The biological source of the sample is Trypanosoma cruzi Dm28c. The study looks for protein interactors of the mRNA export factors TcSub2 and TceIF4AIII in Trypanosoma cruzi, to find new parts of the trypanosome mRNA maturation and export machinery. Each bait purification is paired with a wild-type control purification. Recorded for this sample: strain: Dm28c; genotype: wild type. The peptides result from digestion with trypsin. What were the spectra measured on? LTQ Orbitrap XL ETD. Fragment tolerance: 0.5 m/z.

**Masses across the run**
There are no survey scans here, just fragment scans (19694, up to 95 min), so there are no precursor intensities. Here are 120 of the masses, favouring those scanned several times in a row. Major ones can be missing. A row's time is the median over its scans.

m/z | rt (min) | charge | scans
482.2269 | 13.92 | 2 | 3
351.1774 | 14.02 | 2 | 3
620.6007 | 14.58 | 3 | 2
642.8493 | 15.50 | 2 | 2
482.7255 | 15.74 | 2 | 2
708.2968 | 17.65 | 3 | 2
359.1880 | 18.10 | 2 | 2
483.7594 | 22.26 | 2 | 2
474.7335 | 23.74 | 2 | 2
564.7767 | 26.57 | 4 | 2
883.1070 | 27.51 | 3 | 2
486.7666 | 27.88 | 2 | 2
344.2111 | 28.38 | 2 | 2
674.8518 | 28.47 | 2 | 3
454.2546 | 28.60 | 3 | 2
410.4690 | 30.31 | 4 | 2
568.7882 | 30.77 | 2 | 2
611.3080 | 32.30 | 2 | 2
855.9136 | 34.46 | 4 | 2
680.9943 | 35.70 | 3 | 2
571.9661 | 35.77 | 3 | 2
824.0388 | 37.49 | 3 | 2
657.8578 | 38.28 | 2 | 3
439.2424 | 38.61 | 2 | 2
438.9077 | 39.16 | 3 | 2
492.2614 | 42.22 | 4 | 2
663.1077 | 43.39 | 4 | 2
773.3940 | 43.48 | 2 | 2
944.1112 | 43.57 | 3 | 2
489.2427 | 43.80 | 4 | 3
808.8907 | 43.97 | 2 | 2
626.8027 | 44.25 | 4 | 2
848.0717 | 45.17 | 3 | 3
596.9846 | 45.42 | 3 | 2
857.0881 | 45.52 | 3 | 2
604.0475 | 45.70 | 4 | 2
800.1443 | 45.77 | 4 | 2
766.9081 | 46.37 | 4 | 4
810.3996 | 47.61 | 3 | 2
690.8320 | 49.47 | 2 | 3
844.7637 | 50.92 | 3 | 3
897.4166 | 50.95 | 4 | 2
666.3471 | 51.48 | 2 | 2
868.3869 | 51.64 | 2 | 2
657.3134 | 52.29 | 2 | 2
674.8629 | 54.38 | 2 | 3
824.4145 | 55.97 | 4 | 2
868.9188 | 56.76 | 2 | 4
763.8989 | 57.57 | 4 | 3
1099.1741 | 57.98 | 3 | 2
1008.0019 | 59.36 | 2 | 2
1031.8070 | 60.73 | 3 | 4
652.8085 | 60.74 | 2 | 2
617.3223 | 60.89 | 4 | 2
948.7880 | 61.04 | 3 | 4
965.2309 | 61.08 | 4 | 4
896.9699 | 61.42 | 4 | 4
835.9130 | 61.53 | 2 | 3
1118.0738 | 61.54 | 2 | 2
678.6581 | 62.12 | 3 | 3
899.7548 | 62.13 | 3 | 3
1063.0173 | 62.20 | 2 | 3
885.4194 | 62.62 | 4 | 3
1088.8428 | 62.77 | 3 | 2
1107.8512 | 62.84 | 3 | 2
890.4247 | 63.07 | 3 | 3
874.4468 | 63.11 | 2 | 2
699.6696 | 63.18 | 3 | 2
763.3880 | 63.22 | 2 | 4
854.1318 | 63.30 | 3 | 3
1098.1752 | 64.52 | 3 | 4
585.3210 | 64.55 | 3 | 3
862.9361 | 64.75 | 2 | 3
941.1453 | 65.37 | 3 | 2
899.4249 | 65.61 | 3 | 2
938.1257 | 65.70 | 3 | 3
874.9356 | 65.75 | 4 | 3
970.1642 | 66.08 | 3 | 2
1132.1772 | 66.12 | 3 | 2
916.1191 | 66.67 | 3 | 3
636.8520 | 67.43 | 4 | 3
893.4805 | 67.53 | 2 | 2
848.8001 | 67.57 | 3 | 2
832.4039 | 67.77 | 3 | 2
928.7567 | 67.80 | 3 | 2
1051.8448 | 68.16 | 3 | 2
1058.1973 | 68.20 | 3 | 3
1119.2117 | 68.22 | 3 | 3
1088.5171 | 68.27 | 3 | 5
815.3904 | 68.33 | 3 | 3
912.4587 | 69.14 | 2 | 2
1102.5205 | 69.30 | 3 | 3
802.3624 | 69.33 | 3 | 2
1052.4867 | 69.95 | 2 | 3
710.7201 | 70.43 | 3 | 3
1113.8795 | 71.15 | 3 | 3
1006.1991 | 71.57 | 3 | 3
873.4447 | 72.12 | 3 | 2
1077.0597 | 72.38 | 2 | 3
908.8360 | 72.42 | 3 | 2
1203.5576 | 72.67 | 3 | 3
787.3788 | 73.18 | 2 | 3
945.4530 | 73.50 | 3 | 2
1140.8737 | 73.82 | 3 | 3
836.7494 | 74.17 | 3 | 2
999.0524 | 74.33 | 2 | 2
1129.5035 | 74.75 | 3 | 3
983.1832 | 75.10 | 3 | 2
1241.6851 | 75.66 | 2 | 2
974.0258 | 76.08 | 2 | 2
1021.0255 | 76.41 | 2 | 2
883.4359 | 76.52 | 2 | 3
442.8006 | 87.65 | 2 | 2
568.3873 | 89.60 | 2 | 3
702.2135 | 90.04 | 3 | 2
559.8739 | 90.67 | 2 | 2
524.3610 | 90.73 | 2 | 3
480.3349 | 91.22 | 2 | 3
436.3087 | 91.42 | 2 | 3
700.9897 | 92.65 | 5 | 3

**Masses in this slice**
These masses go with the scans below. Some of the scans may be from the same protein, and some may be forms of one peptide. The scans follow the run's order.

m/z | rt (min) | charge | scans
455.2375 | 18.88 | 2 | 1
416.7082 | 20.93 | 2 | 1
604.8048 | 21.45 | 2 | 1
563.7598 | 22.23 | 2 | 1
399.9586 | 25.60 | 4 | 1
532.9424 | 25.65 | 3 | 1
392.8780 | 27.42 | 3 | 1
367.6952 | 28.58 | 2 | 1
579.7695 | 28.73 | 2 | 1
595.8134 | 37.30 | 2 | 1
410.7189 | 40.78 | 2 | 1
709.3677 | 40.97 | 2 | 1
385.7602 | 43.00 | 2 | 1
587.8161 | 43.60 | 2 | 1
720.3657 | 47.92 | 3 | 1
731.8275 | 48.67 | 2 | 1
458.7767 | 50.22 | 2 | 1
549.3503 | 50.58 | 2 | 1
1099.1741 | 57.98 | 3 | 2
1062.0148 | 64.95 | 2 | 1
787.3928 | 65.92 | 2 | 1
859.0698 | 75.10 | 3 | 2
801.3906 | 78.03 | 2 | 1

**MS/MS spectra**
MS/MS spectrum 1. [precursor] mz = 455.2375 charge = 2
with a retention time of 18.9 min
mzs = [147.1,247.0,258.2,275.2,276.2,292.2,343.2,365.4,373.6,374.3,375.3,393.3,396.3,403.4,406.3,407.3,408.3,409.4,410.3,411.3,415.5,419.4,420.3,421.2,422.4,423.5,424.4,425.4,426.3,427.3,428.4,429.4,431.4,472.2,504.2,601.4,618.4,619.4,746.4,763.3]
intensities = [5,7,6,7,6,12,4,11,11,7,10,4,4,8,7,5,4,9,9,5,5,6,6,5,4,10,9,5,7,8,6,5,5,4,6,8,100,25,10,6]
Candidates:
#1 YKNEVEK, confident
From: 40S ribosomal protein S16 (TCDM_14278, V5BQ45)
Peaks accounted for: 147.1 y1, 258.2 y2-18, 275.2 b2-17, 276.2 y2, 292.2 b2, 375.3 y3, 406.3 b3, 504.2 y4, 601.4 y5-17, 618.4 y5, 619.4 y5 13C, 746.4 y6, 763.3 b6

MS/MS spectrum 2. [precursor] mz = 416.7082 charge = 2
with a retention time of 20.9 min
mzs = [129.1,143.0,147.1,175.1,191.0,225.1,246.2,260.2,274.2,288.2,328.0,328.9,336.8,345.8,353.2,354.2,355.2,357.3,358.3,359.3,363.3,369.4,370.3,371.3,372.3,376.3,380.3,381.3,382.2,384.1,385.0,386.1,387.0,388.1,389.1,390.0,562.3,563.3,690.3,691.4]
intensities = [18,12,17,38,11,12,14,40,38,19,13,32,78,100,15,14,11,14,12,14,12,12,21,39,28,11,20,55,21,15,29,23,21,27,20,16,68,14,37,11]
Candidates:
#1 AAQC(cam)NIR, confident
From: 40S ribosomal protein S16 (TCDM_14278, V5BQ45)
Peaks accounted for: 143.0 b2, 175.1 y1, 288.2 y2, 345.8 y5^2, 381.3 y6^2, 562.3 y4, 563.3 y4 13C, 690.3 y5, 691.4 y5 13C

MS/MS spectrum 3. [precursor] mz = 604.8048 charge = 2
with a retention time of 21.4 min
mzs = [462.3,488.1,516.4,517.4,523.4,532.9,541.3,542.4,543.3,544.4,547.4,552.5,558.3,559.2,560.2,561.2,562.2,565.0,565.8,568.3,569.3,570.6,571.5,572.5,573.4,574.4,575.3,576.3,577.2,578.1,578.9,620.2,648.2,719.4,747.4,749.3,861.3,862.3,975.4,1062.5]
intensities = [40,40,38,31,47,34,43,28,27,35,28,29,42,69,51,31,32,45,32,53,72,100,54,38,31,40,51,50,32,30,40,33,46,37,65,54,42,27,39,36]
Candidates:
#1 FRETNVNNSK, leaning
From: Uncharacterized protein (TCDM_10700, V5B6S0), if the peptide is right
Peaks accounted for: 462.3 y4, 648.2 b5, 747.4 b6, 861.3 b7, 862.3 b7 13C, 975.4 b8, 1062.5 b9

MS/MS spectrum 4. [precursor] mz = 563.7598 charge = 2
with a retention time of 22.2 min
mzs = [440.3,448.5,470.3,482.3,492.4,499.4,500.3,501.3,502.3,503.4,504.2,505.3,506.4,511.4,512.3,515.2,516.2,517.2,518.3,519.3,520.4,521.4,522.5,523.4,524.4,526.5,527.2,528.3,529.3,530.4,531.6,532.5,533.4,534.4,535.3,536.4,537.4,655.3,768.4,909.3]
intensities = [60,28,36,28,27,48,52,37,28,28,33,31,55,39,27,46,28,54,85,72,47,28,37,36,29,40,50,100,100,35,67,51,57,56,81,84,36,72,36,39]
Candidates:
#1 DDQLNAHDAK, confident
From: Uncharacterized protein (TCDM_10700, V5B6S0)
Peaks accounted for: 470.3 y4, 506.4 y9^2, 655.3 y6, 768.4 y7, 909.3 b8

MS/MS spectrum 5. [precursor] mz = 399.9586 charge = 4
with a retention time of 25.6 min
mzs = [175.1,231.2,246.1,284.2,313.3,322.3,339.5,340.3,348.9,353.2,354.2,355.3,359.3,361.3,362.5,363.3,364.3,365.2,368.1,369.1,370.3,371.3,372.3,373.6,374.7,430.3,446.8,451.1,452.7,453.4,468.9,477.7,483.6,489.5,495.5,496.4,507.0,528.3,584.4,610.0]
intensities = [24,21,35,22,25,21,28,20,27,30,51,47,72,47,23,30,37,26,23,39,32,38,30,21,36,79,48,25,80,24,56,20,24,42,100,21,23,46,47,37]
Candidates:
#1 IKHYTEEEHAIAR, confident
From: Nodulin-like domain-containing protein (TCDM_08887, V5BFV8)
Peaks accounted for: 175.1 y1, 246.1 y2, 284.2 y5^2, 322.3 b5^2, 348.9 y6^2, 359.3 y3, 430.3 y4, 477.7 y8^2, 495.5 y12^3, 507.0 b8-18^2, 528.3 y9^2, 584.4 b9^2, 610.0 y10^2

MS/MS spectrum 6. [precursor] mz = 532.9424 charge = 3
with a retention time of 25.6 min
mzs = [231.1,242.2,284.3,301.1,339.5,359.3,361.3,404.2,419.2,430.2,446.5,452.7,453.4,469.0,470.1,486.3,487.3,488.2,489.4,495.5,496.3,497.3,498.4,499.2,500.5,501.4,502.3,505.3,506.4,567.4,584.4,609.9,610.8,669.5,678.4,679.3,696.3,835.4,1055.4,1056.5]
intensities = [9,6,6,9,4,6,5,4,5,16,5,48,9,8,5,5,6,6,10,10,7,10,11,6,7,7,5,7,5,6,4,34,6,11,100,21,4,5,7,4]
Same neutral mass as scan 5, at another charge and at about the same time. Shared peaks include scan 5's b9^2, y3, y4, y5^2, y10^2 and y12^3.
Candidates:
#1 IKHYTEEEHAIAR, confident
From: Nodulin-like domain-containing protein (TCDM_08887, V5BFV8)
Peaks accounted for: 242.2 b2, 284.3 y5^2, 359.3 y3, 361.3 b3-18, 404.2 y7-18^2, 430.2 y4, 452.7 y11^3, 469.0 y8-18^2 or b12-18^3, 489.4 y12-18^3, 495.5 y12^3, 567.4 y5, 584.4 b9^2, 609.9 y10^2, 669.5 y11-18^2, 678.4 y11^2, 696.3 y6, 1055.4 y9, 1056.5 y9 13C

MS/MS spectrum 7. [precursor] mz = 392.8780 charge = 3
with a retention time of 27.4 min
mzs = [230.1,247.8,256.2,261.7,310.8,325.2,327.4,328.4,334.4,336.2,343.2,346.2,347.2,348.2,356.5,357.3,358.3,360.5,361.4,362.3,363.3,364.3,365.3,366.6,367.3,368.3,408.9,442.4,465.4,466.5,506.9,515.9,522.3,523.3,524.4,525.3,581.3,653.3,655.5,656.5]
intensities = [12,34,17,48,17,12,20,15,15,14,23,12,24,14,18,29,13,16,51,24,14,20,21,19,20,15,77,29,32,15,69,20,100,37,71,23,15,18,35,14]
Candidates:
#1 RVEHMYLTK, confident
From: Nodulin-like domain-containing protein (TCDM_08887, V5BFV8)
Peaks accounted for: 256.2 b2, 261.7 b4^2, 327.4 b5^2, 357.3 a3, 361.4 y3, 367.3 b3-18, 408.9 b6^2, 465.4 b7^2, 515.9 b8^2, 522.3 b4, 523.3 b4 13C, 524.4 y4, 525.3 y4 13C, 653.3 b5, 655.5 y5, 656.5 y5 13C

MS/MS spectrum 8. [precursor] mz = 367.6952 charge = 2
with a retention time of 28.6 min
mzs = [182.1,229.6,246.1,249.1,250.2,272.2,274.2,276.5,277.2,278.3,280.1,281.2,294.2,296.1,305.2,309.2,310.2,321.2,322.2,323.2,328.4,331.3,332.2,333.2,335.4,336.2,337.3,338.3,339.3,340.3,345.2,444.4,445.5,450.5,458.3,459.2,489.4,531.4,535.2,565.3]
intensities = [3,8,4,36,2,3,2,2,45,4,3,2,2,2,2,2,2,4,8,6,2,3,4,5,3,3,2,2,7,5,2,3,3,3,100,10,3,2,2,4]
Candidates: no confident match

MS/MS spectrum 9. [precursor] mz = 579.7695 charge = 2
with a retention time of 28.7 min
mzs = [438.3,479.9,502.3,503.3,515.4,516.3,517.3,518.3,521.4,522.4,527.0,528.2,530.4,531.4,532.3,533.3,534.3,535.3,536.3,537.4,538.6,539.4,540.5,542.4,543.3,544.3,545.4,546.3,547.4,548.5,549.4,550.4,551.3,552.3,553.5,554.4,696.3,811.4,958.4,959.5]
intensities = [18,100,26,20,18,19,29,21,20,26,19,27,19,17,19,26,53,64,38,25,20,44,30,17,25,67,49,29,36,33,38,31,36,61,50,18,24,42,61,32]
Candidates:
#1 AEFDEEYKK, confident
From: Uncharacterized protein (TCDM_10700, V5B6S0)
Peaks accounted for: 438.3 y3, 479.9 y7^2, 544.3 y8^2, 696.3 y5, 811.4 y6, 958.4 y7, 959.5 y7 13C

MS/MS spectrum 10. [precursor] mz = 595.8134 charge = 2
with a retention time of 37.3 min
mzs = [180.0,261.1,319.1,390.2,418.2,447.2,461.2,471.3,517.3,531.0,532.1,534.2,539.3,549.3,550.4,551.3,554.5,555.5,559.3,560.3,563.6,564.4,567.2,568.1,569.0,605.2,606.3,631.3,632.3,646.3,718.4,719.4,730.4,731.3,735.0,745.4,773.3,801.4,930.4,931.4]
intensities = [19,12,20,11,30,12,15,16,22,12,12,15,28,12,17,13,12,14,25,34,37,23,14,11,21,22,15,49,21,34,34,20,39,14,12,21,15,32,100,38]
Candidates:
#1 IM(ox)EAVNVVGSR, confident
From: 40S ribosomal protein S16 (TCDM_14278, V5BQ45)
Peaks accounted for: 261.1 b2, 319.1 y3, 390.2 b3, 418.2 y4, 461.2 b4, 517.3 y5, 539.3 y10^2, 560.3 b5, 631.3 y6, 632.3 y6 13C, 730.4 y7, 731.3 y7 13C, 745.4 a7, 773.3 b7, 801.4 y8, 930.4 y9, 931.4 y9 13C

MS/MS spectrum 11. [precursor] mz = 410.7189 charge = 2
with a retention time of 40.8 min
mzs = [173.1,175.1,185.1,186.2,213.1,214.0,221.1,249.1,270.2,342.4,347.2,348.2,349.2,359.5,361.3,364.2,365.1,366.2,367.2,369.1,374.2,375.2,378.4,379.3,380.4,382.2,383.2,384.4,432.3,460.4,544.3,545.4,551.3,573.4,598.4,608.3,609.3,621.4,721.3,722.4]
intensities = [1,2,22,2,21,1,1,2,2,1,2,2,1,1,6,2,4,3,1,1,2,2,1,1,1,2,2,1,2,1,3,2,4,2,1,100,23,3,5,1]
Candidates:
#1 VLGFNDR, fairly confident
From: Nodulin-like domain-containing protein (TCDM_08887, V5BFV8)
Peaks accounted for: 185.1 a2, 213.1 b2, 270.2 b3, 361.3 y6^2, 551.3 y4, 608.3 y5, 609.3 y5 13C, 721.3 y6, 722.4 y6 13C

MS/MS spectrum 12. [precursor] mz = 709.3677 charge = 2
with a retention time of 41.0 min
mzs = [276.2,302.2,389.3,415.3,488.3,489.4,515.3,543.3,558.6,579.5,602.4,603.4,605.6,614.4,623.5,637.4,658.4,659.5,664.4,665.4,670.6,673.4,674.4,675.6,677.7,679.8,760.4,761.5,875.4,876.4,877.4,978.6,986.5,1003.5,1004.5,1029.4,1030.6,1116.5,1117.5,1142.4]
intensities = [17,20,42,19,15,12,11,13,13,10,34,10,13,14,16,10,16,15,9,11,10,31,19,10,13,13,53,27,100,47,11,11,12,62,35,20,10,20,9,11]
Candidates:
#1 TAELQDSANVITR, confident
From: Uncharacterized protein (TCDM_10700, V5B6S0)
Peaks accounted for: 276.2 y2, 302.2 b3, 389.3 y3, 415.3 b4, 488.3 y4, 515.3 a5, 543.3 b5, 602.4 y5, 603.4 y5 13C, 623.5 y11^2, 658.4 b6, 673.4 y6, 760.4 y7, 761.5 y7 13C, 875.4 y8, 876.4 y8 13C, 1003.5 y9, 1004.5 y9 13C, 1029.4 b10, 1030.6 b10 13C, 1116.5 y10, 1117.5 y10 13C, 1142.4 b11

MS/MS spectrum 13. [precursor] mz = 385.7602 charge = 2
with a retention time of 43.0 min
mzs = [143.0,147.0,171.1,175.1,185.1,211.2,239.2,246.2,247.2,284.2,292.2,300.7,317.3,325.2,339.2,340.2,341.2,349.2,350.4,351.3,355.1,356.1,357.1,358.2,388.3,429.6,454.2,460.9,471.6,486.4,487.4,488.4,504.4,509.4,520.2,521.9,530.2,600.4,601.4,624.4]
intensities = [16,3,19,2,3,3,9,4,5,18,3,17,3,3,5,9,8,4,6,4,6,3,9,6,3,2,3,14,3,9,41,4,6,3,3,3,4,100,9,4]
Candidates:
#1 GLLVAAVK, confident
From: Nodulin-like domain-containing protein (TCDM_08887, V5BFV8)
Peaks accounted for: 143.0 a2, 147.0 y1, 171.1 b2, 246.2 y2, 284.2 b3, 300.7 y6^2, 317.3 y3, 357.1 y7^2, 388.3 y4, 454.2 b5, 487.4 y5, 488.4 y5 13C, 600.4 y6, 601.4 y6 13C, 624.4 b7

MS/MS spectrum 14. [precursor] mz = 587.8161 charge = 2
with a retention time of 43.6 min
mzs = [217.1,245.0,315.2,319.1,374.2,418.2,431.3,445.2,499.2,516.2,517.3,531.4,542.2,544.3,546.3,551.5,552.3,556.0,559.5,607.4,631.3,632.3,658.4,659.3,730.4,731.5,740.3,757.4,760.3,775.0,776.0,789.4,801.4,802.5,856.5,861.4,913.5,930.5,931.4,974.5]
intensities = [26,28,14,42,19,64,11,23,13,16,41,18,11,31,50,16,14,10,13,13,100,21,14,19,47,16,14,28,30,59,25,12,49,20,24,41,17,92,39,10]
Compared with scan 10, the neutral mass is about 15.99 Da lighter. Recurring here: scan 10's y3, y4, y5, y6, y7, y8 and y9. Shifted by that mass: that scan's b2 to 245.0, b3 to 374.2, b4 to 445.2, b5 to 544.3, b7 to 757.4.
Candidates:
#1 IMEAVNVVGSR, confident
From: 40S ribosomal protein S16 (TCDM_14278, V5BQ45)
Peaks accounted for: 217.1 a2, 245.0 b2, 319.1 y3, 374.2 b3, 418.2 y4, 445.2 b4, 499.2 y5-18, 516.2 a5, 517.3 y5, 531.4 y10^2, 544.3 b5, 631.3 y6, 632.3 y6 13C, 658.4 b6, 730.4 y7, 731.5 y7 13C, 740.3 b7-17, 757.4 b7, 801.4 y8, 802.5 y8 13C, 856.5 b8, 913.5 b9, 930.5 y9, 931.4 y9 13C

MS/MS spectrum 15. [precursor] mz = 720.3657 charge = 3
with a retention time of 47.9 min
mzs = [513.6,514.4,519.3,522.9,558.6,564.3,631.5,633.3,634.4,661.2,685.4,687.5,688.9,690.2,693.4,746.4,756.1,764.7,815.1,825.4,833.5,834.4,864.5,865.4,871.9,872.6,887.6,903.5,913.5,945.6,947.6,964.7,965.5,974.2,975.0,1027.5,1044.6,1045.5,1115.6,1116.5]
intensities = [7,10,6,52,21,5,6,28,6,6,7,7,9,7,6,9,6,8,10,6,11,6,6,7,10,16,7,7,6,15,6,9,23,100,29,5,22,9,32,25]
Candidates:
#1 VLGFNDRLEAPNSINESQR, confident
From: Nodulin-like domain-containing protein (TCDM_08887, V5BFV8)
Peaks accounted for: 519.3 y4, 522.9 y9^2 or b9^2, 558.6 y10^2 or b10^2, 633.3 y5, 634.4 y5 13C, 746.4 y6, 815.1 y14^2, 833.5 y7, 834.4 y7 13C, 871.9 y15^2, 945.6 y16^2, 947.6 y8, 974.2 y17^2, 1044.6 b9 or y9, 1115.6 y10 or b10

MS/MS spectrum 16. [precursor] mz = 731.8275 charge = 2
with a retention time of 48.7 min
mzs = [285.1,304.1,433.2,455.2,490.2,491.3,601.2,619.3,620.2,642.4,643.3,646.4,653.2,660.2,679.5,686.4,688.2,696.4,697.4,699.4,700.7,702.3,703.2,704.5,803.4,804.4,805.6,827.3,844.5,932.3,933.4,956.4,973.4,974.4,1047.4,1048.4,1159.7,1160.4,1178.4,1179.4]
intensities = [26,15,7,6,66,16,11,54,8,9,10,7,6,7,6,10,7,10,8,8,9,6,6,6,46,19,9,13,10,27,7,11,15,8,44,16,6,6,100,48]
Candidates:
#1 NGIMDEALEGEER, confident
From: a variant or close relative of Nodulin-like domain-containing protein (TCDM_08887, V5BFV8)
Peaks accounted for: 285.1 b3, 304.1 y2, 433.2 y3, 490.2 y4, 491.3 y4 13C, 601.2 y5-18, 619.3 y5, 620.2 y5 13C, 643.3 b6-17, 646.4 y11^2, 660.2 b6, 703.2 a7, 803.4 y7, 804.4 y7 13C, 827.3 b8-17, 844.5 b8, 932.3 y8, 933.4 y8 13C, 956.4 b9-17, 973.4 b9, 974.4 b9 13C, 1047.4 y9, 1048.4 y9 13C, 1160.4 y10-18, 1178.4 y10, 1179.4 y10 13C

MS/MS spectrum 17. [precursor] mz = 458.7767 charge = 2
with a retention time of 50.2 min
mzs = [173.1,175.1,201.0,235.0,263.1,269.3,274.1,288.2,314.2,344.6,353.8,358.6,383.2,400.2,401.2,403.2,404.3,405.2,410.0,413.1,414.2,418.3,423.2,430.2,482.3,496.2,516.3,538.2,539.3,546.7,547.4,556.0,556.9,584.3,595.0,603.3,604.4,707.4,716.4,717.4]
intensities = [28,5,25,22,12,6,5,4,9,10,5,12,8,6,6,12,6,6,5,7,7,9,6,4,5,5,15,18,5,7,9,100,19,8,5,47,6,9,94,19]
Candidates:
#1 SILSLEVR, confident
From: Uncharacterized protein (TCDM_10700, V5B6S0)
Peaks accounted for: 173.1 a2, 175.1 y1, 201.0 b2, 274.1 y2, 314.2 b3, 358.6 y6^2, 383.2 b4-18, 401.2 b4, 403.2 y3, 516.3 y4, 603.3 y5, 604.4 y5 13C, 716.4 y6, 717.4 y6 13C

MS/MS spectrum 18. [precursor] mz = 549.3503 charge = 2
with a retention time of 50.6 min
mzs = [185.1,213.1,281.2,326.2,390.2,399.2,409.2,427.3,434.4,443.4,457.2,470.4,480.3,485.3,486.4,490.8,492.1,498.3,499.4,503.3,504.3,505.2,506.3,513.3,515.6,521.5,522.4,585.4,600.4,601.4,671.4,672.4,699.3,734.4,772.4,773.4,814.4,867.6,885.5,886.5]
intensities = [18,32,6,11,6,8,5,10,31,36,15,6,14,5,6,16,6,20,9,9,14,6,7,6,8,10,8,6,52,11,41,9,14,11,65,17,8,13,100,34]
Candidates:
#1 VLLTAPIVGSK, confident
From: ADP/ATP translocase (TCDM_05432, V5BEB6)
Peaks accounted for: 185.1 a2, 213.1 b2, 326.2 b3, 390.2 y4, 399.2 a4, 409.2 b4-18, 427.3 b4, 434.4 y9-18^2, 443.4 y9^2, 480.3 b5-18, 485.3 y5-18, 486.4 y5-17, 490.8 y10-18^2, 498.3 b5, 503.3 y5, 600.4 y6, 601.4 y6 13C, 671.4 y7, 672.4 y7 13C, 772.4 y8, 773.4 y8 13C, 885.5 y9, 886.5 y9 13C

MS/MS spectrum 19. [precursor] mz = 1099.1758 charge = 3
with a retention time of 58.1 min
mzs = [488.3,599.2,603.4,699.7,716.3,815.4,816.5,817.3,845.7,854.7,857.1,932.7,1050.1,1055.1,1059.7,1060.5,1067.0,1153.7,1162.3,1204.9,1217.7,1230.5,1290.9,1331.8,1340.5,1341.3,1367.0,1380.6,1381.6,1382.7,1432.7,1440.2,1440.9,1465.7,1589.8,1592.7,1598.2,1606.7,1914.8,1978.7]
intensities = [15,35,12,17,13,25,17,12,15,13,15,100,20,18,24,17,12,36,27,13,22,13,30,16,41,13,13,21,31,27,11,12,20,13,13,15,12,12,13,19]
Candidates:
#1 (ac)-SSEATVVEQQPAYRPDDPEFYLQDQGQR, fairly confident
From: ADP/ATP translocase (TCDM_05432, V5BEB6)
Peaks accounted for: 488.3 y4, 599.2 b6-18, 603.4 y5, 716.3 b7, 845.7 y14-18^2 or b8, 854.7 y14^2, 932.7 y15^2, 1162.3 y19^2, 1290.9 y21^2, 1340.5 y22^2, 1380.6 y11, 1432.7 b13, 1440.2 y24^2, 1592.7 y13-18

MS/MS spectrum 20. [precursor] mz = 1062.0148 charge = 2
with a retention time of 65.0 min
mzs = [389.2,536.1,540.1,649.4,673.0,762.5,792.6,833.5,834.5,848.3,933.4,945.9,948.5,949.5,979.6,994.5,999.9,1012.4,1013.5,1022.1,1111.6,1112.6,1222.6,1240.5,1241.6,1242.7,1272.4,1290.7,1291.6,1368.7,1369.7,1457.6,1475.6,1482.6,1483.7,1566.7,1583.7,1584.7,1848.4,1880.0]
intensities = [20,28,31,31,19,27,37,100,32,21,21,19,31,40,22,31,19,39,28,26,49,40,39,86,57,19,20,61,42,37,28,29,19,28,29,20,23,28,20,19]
Candidates:
#1 (pyro)-QSLVETNKEYDALLEEMK, confident
From: Uncharacterized protein (TCDM_10700, V5B6S0)
Peaks accounted for: 389.2 y3-18, 536.1 y4, 540.1 b5, 649.4 y5, 762.5 y6, 792.6 y13^2, 833.5 y7, 834.5 y7 13C, 948.5 y8, 994.5 b9-18, 1012.4 b9, 1013.5 b9 13C, 1111.6 y9, 1112.6 y9 13C, 1240.5 y10, 1241.6 y10 13C, 1290.7 b11, 1291.6 b11 13C, 1368.7 y11, 1369.7 y11 13C, 1457.6 b13-17, 1482.6 y12, 1483.7 y12 13C, 1566.7 y13-17, 1583.7 y13

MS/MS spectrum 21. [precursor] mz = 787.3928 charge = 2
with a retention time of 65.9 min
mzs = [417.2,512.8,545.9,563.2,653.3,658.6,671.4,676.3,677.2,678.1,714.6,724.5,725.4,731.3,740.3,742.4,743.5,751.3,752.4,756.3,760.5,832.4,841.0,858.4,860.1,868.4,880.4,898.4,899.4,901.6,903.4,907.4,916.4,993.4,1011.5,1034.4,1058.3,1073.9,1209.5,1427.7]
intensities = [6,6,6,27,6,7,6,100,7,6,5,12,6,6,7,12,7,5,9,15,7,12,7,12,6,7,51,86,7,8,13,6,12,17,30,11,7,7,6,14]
Candidates:
#1 TVPLEMAGVISEEAQ, fairly confident
From: Nodulin-like domain-containing protein (TCDM_08887, V5BFV8)
Peaks accounted for: 563.2 y5, 653.3 b6-18, 671.4 b6, 676.3 y6, 677.2 y6 13C, 724.5 b7-18, 742.4 b7, 743.5 b7 13C, 832.4 y8, 880.4 b9-18, 898.4 b9, 899.4 b9 13C, 903.4 y9, 993.4 b10-18, 1011.5 b10, 1034.4 y10, 1209.5 b12-18, 1427.7 b14

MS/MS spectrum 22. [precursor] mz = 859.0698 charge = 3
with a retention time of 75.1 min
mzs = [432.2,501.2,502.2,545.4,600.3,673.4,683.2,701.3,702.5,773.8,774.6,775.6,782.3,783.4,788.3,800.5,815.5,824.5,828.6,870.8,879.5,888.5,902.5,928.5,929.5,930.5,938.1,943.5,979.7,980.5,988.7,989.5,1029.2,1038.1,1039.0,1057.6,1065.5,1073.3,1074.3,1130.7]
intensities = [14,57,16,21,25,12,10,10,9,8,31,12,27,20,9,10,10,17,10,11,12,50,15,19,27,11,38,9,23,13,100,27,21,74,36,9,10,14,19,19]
Candidates:
#1 (ac)-ADSNAVTVQEDLC(cam)DLQTQLEQR, confident
From: Uncharacterized protein (TCDM_10700, V5B6S0)
Peaks accounted for: 432.2 y3, 501.2 b5, 502.2 b5 13C, 545.4 y4, 600.3 b6, 673.4 y5, 701.3 b7, 774.6 y6, 775.6 y6 13C, 800.5 b8, 824.5 y13^2, 828.6 b15-18^2, 888.5 y14^2, 902.5 y7, 928.5 b9, 938.1 y15^2, 988.7 y16^2, 1038.1 y17^2, 1057.6 b10, 1130.7 y9 or y19^2

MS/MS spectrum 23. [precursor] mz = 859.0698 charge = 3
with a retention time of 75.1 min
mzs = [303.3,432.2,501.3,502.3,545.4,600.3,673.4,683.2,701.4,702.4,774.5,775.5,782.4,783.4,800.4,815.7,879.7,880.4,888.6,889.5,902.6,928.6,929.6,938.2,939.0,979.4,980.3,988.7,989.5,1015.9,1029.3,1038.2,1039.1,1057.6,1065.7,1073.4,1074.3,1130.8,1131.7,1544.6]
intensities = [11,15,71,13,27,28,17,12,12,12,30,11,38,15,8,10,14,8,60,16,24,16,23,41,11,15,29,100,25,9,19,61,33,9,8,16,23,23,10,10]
The same precursor as scan 22 and at about the same time. Shared peaks include that scan's y4, y5, y6, y7, y14^2, y15^2, y16^2 and y17^2.
Candidates:
#1 (ac)-ADSNAVTVQEDLC(cam)DLQTQLEQR, confident
From: Uncharacterized protein (TCDM_10700, V5B6S0)
Peaks accounted for: 303.3 y2, 432.2 y3, 501.3 b5, 502.3 b5 13C, 545.4 y4, 600.3 b6, 673.4 y5, 701.4 b7, 702.4 y11^2, 774.5 y6, 775.5 y6 13C, 782.4 b8-18, 800.4 b8, 879.7 y14-18^2, 888.6 y14^2, 902.6 y7, 928.6 b9, 938.2 y15^2, 988.7 y16^2, 1029.3 y17-18^2, 1038.2 y17^2, 1057.6 b10, 1130.8 y19^2

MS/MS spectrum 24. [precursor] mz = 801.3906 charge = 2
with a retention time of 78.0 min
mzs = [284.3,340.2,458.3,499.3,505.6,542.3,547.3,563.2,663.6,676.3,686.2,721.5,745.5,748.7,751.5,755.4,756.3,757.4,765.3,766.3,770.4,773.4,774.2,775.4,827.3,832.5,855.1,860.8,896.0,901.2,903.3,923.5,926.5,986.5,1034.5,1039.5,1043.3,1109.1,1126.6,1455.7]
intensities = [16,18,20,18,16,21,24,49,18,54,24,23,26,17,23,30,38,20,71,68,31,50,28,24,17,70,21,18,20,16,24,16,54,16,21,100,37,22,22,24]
Candidates:
#1 (fo)-TVPLEMAGVISEEAQ, tentative
#2 T(fo)VPLEMAGVISEEAQ, tentative
The doubt is over which residue is modified.
From: Nodulin-like domain-containing protein (TCDM_08887, V5BFV8), if the peptide is right
Peaks accounted for (best match): 458.3 y4-18, 563.2 y5, 676.3 y6, 770.4 b7, 775.4 y7, 827.3 b8, 832.5 y8, 903.3 y9, 926.5 b9, 1034.5 y10, 1039.5 b10, 1126.6 b11, 1455.7 b14

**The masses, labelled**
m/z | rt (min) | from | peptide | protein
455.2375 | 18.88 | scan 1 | YKNEVEK | 40S ribosomal protein S16 (V5BQ45)
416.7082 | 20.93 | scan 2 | AAQC(cam)NIR | 40S ribosomal protein S16 (V5BQ45)
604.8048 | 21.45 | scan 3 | FRETNVNNSK (uncertain) | Uncharacterized protein (V5B6S0), if the peptide is right
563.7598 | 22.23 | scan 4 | DDQLNAHDAK | Uncharacterized protein (V5B6S0)
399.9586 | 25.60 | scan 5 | IKHYTEEEHAIAR | Nodulin-like domain-containing protein (V5BFV8)
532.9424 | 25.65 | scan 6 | IKHYTEEEHAIAR | Nodulin-like domain-containing protein (V5BFV8)
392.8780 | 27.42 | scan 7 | RVEHMYLTK | Nodulin-like domain-containing protein (V5BFV8)
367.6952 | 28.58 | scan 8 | no label | -
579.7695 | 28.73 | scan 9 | AEFDEEYKK | Uncharacterized protein (V5B6S0)
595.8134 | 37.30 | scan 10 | IM(ox)EAVNVVGSR | 40S ribosomal protein S16 (V5BQ45)
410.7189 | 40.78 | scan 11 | VLGFNDR | Nodulin-like domain-containing protein (V5BFV8)
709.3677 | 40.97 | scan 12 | TAELQDSANVITR | Uncharacterized protein (V5B6S0)
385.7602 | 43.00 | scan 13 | GLLVAAVK | Nodulin-like domain-containing protein (V5BFV8)
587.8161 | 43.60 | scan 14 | IMEAVNVVGSR | 40S ribosomal protein S16 (V5BQ45)
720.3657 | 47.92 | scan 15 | VLGFNDRLEAPNSINESQR | Nodulin-like domain-containing protein (V5BFV8)
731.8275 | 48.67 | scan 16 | NGIMDEALEGEER | a variant or close relative of Nodulin-like domain-containing protein (V5BFV8)
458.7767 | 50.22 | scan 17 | SILSLEVR | Uncharacterized protein (V5B6S0)
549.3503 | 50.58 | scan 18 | VLLTAPIVGSK | ADP/ATP translocase (V5BEB6)
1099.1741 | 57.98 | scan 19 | (ac)-SSEATVVEQQPAYRPDDPEFYLQDQGQR | ADP/ATP translocase (V5BEB6)
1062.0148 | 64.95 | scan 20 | (pyro)-QSLVETNKEYDALLEEMK | Uncharacterized protein (V5B6S0)
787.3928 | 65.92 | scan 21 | TVPLEMAGVISEEAQ | Nodulin-like domain-containing protein (V5BFV8)
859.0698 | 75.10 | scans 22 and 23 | (ac)-ADSNAVTVQEDLC(cam)DLQTQLEQR | Uncharacterized protein (V5B6S0)
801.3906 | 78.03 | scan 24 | (fo)-TVPLEMAGVISEEAQ (only a guess) | Nodulin-like domain-containing protein (V5BFV8), if the peptide is right

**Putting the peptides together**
- Scans 1, 2, 10 and 14: 3 peptides of 40S ribosomal protein S16 (TCDM_14278, V5BQ45). These scans cover residues 30-36, 54-64 and 102-108 of its 149 residues.
- Scans 4, 9, 12, 17, 20, 22 and 23: 6 peptides of Uncharacterized protein (TCDM_10700, V5B6S0). These scans cover residues 80-101, 179-191, 283-300, 354-361, 423-432 and 477-485 of its 501 residues. Scan 3 may belong here too.
- Scans 5, 6, 7, 11, 13, 15, 16 and 21: 7 peptides of Nodulin-like domain-containing protein (TCDM_08887, V5BFV8) or of its close relatives. Scan 24 may belong here too.
- Scans 18 and 19: 2 peptides of ADP/ATP translocase (TCDM_05432, V5BEB6). These scans cover residues 2-29 and 154-164 of its 273 residues.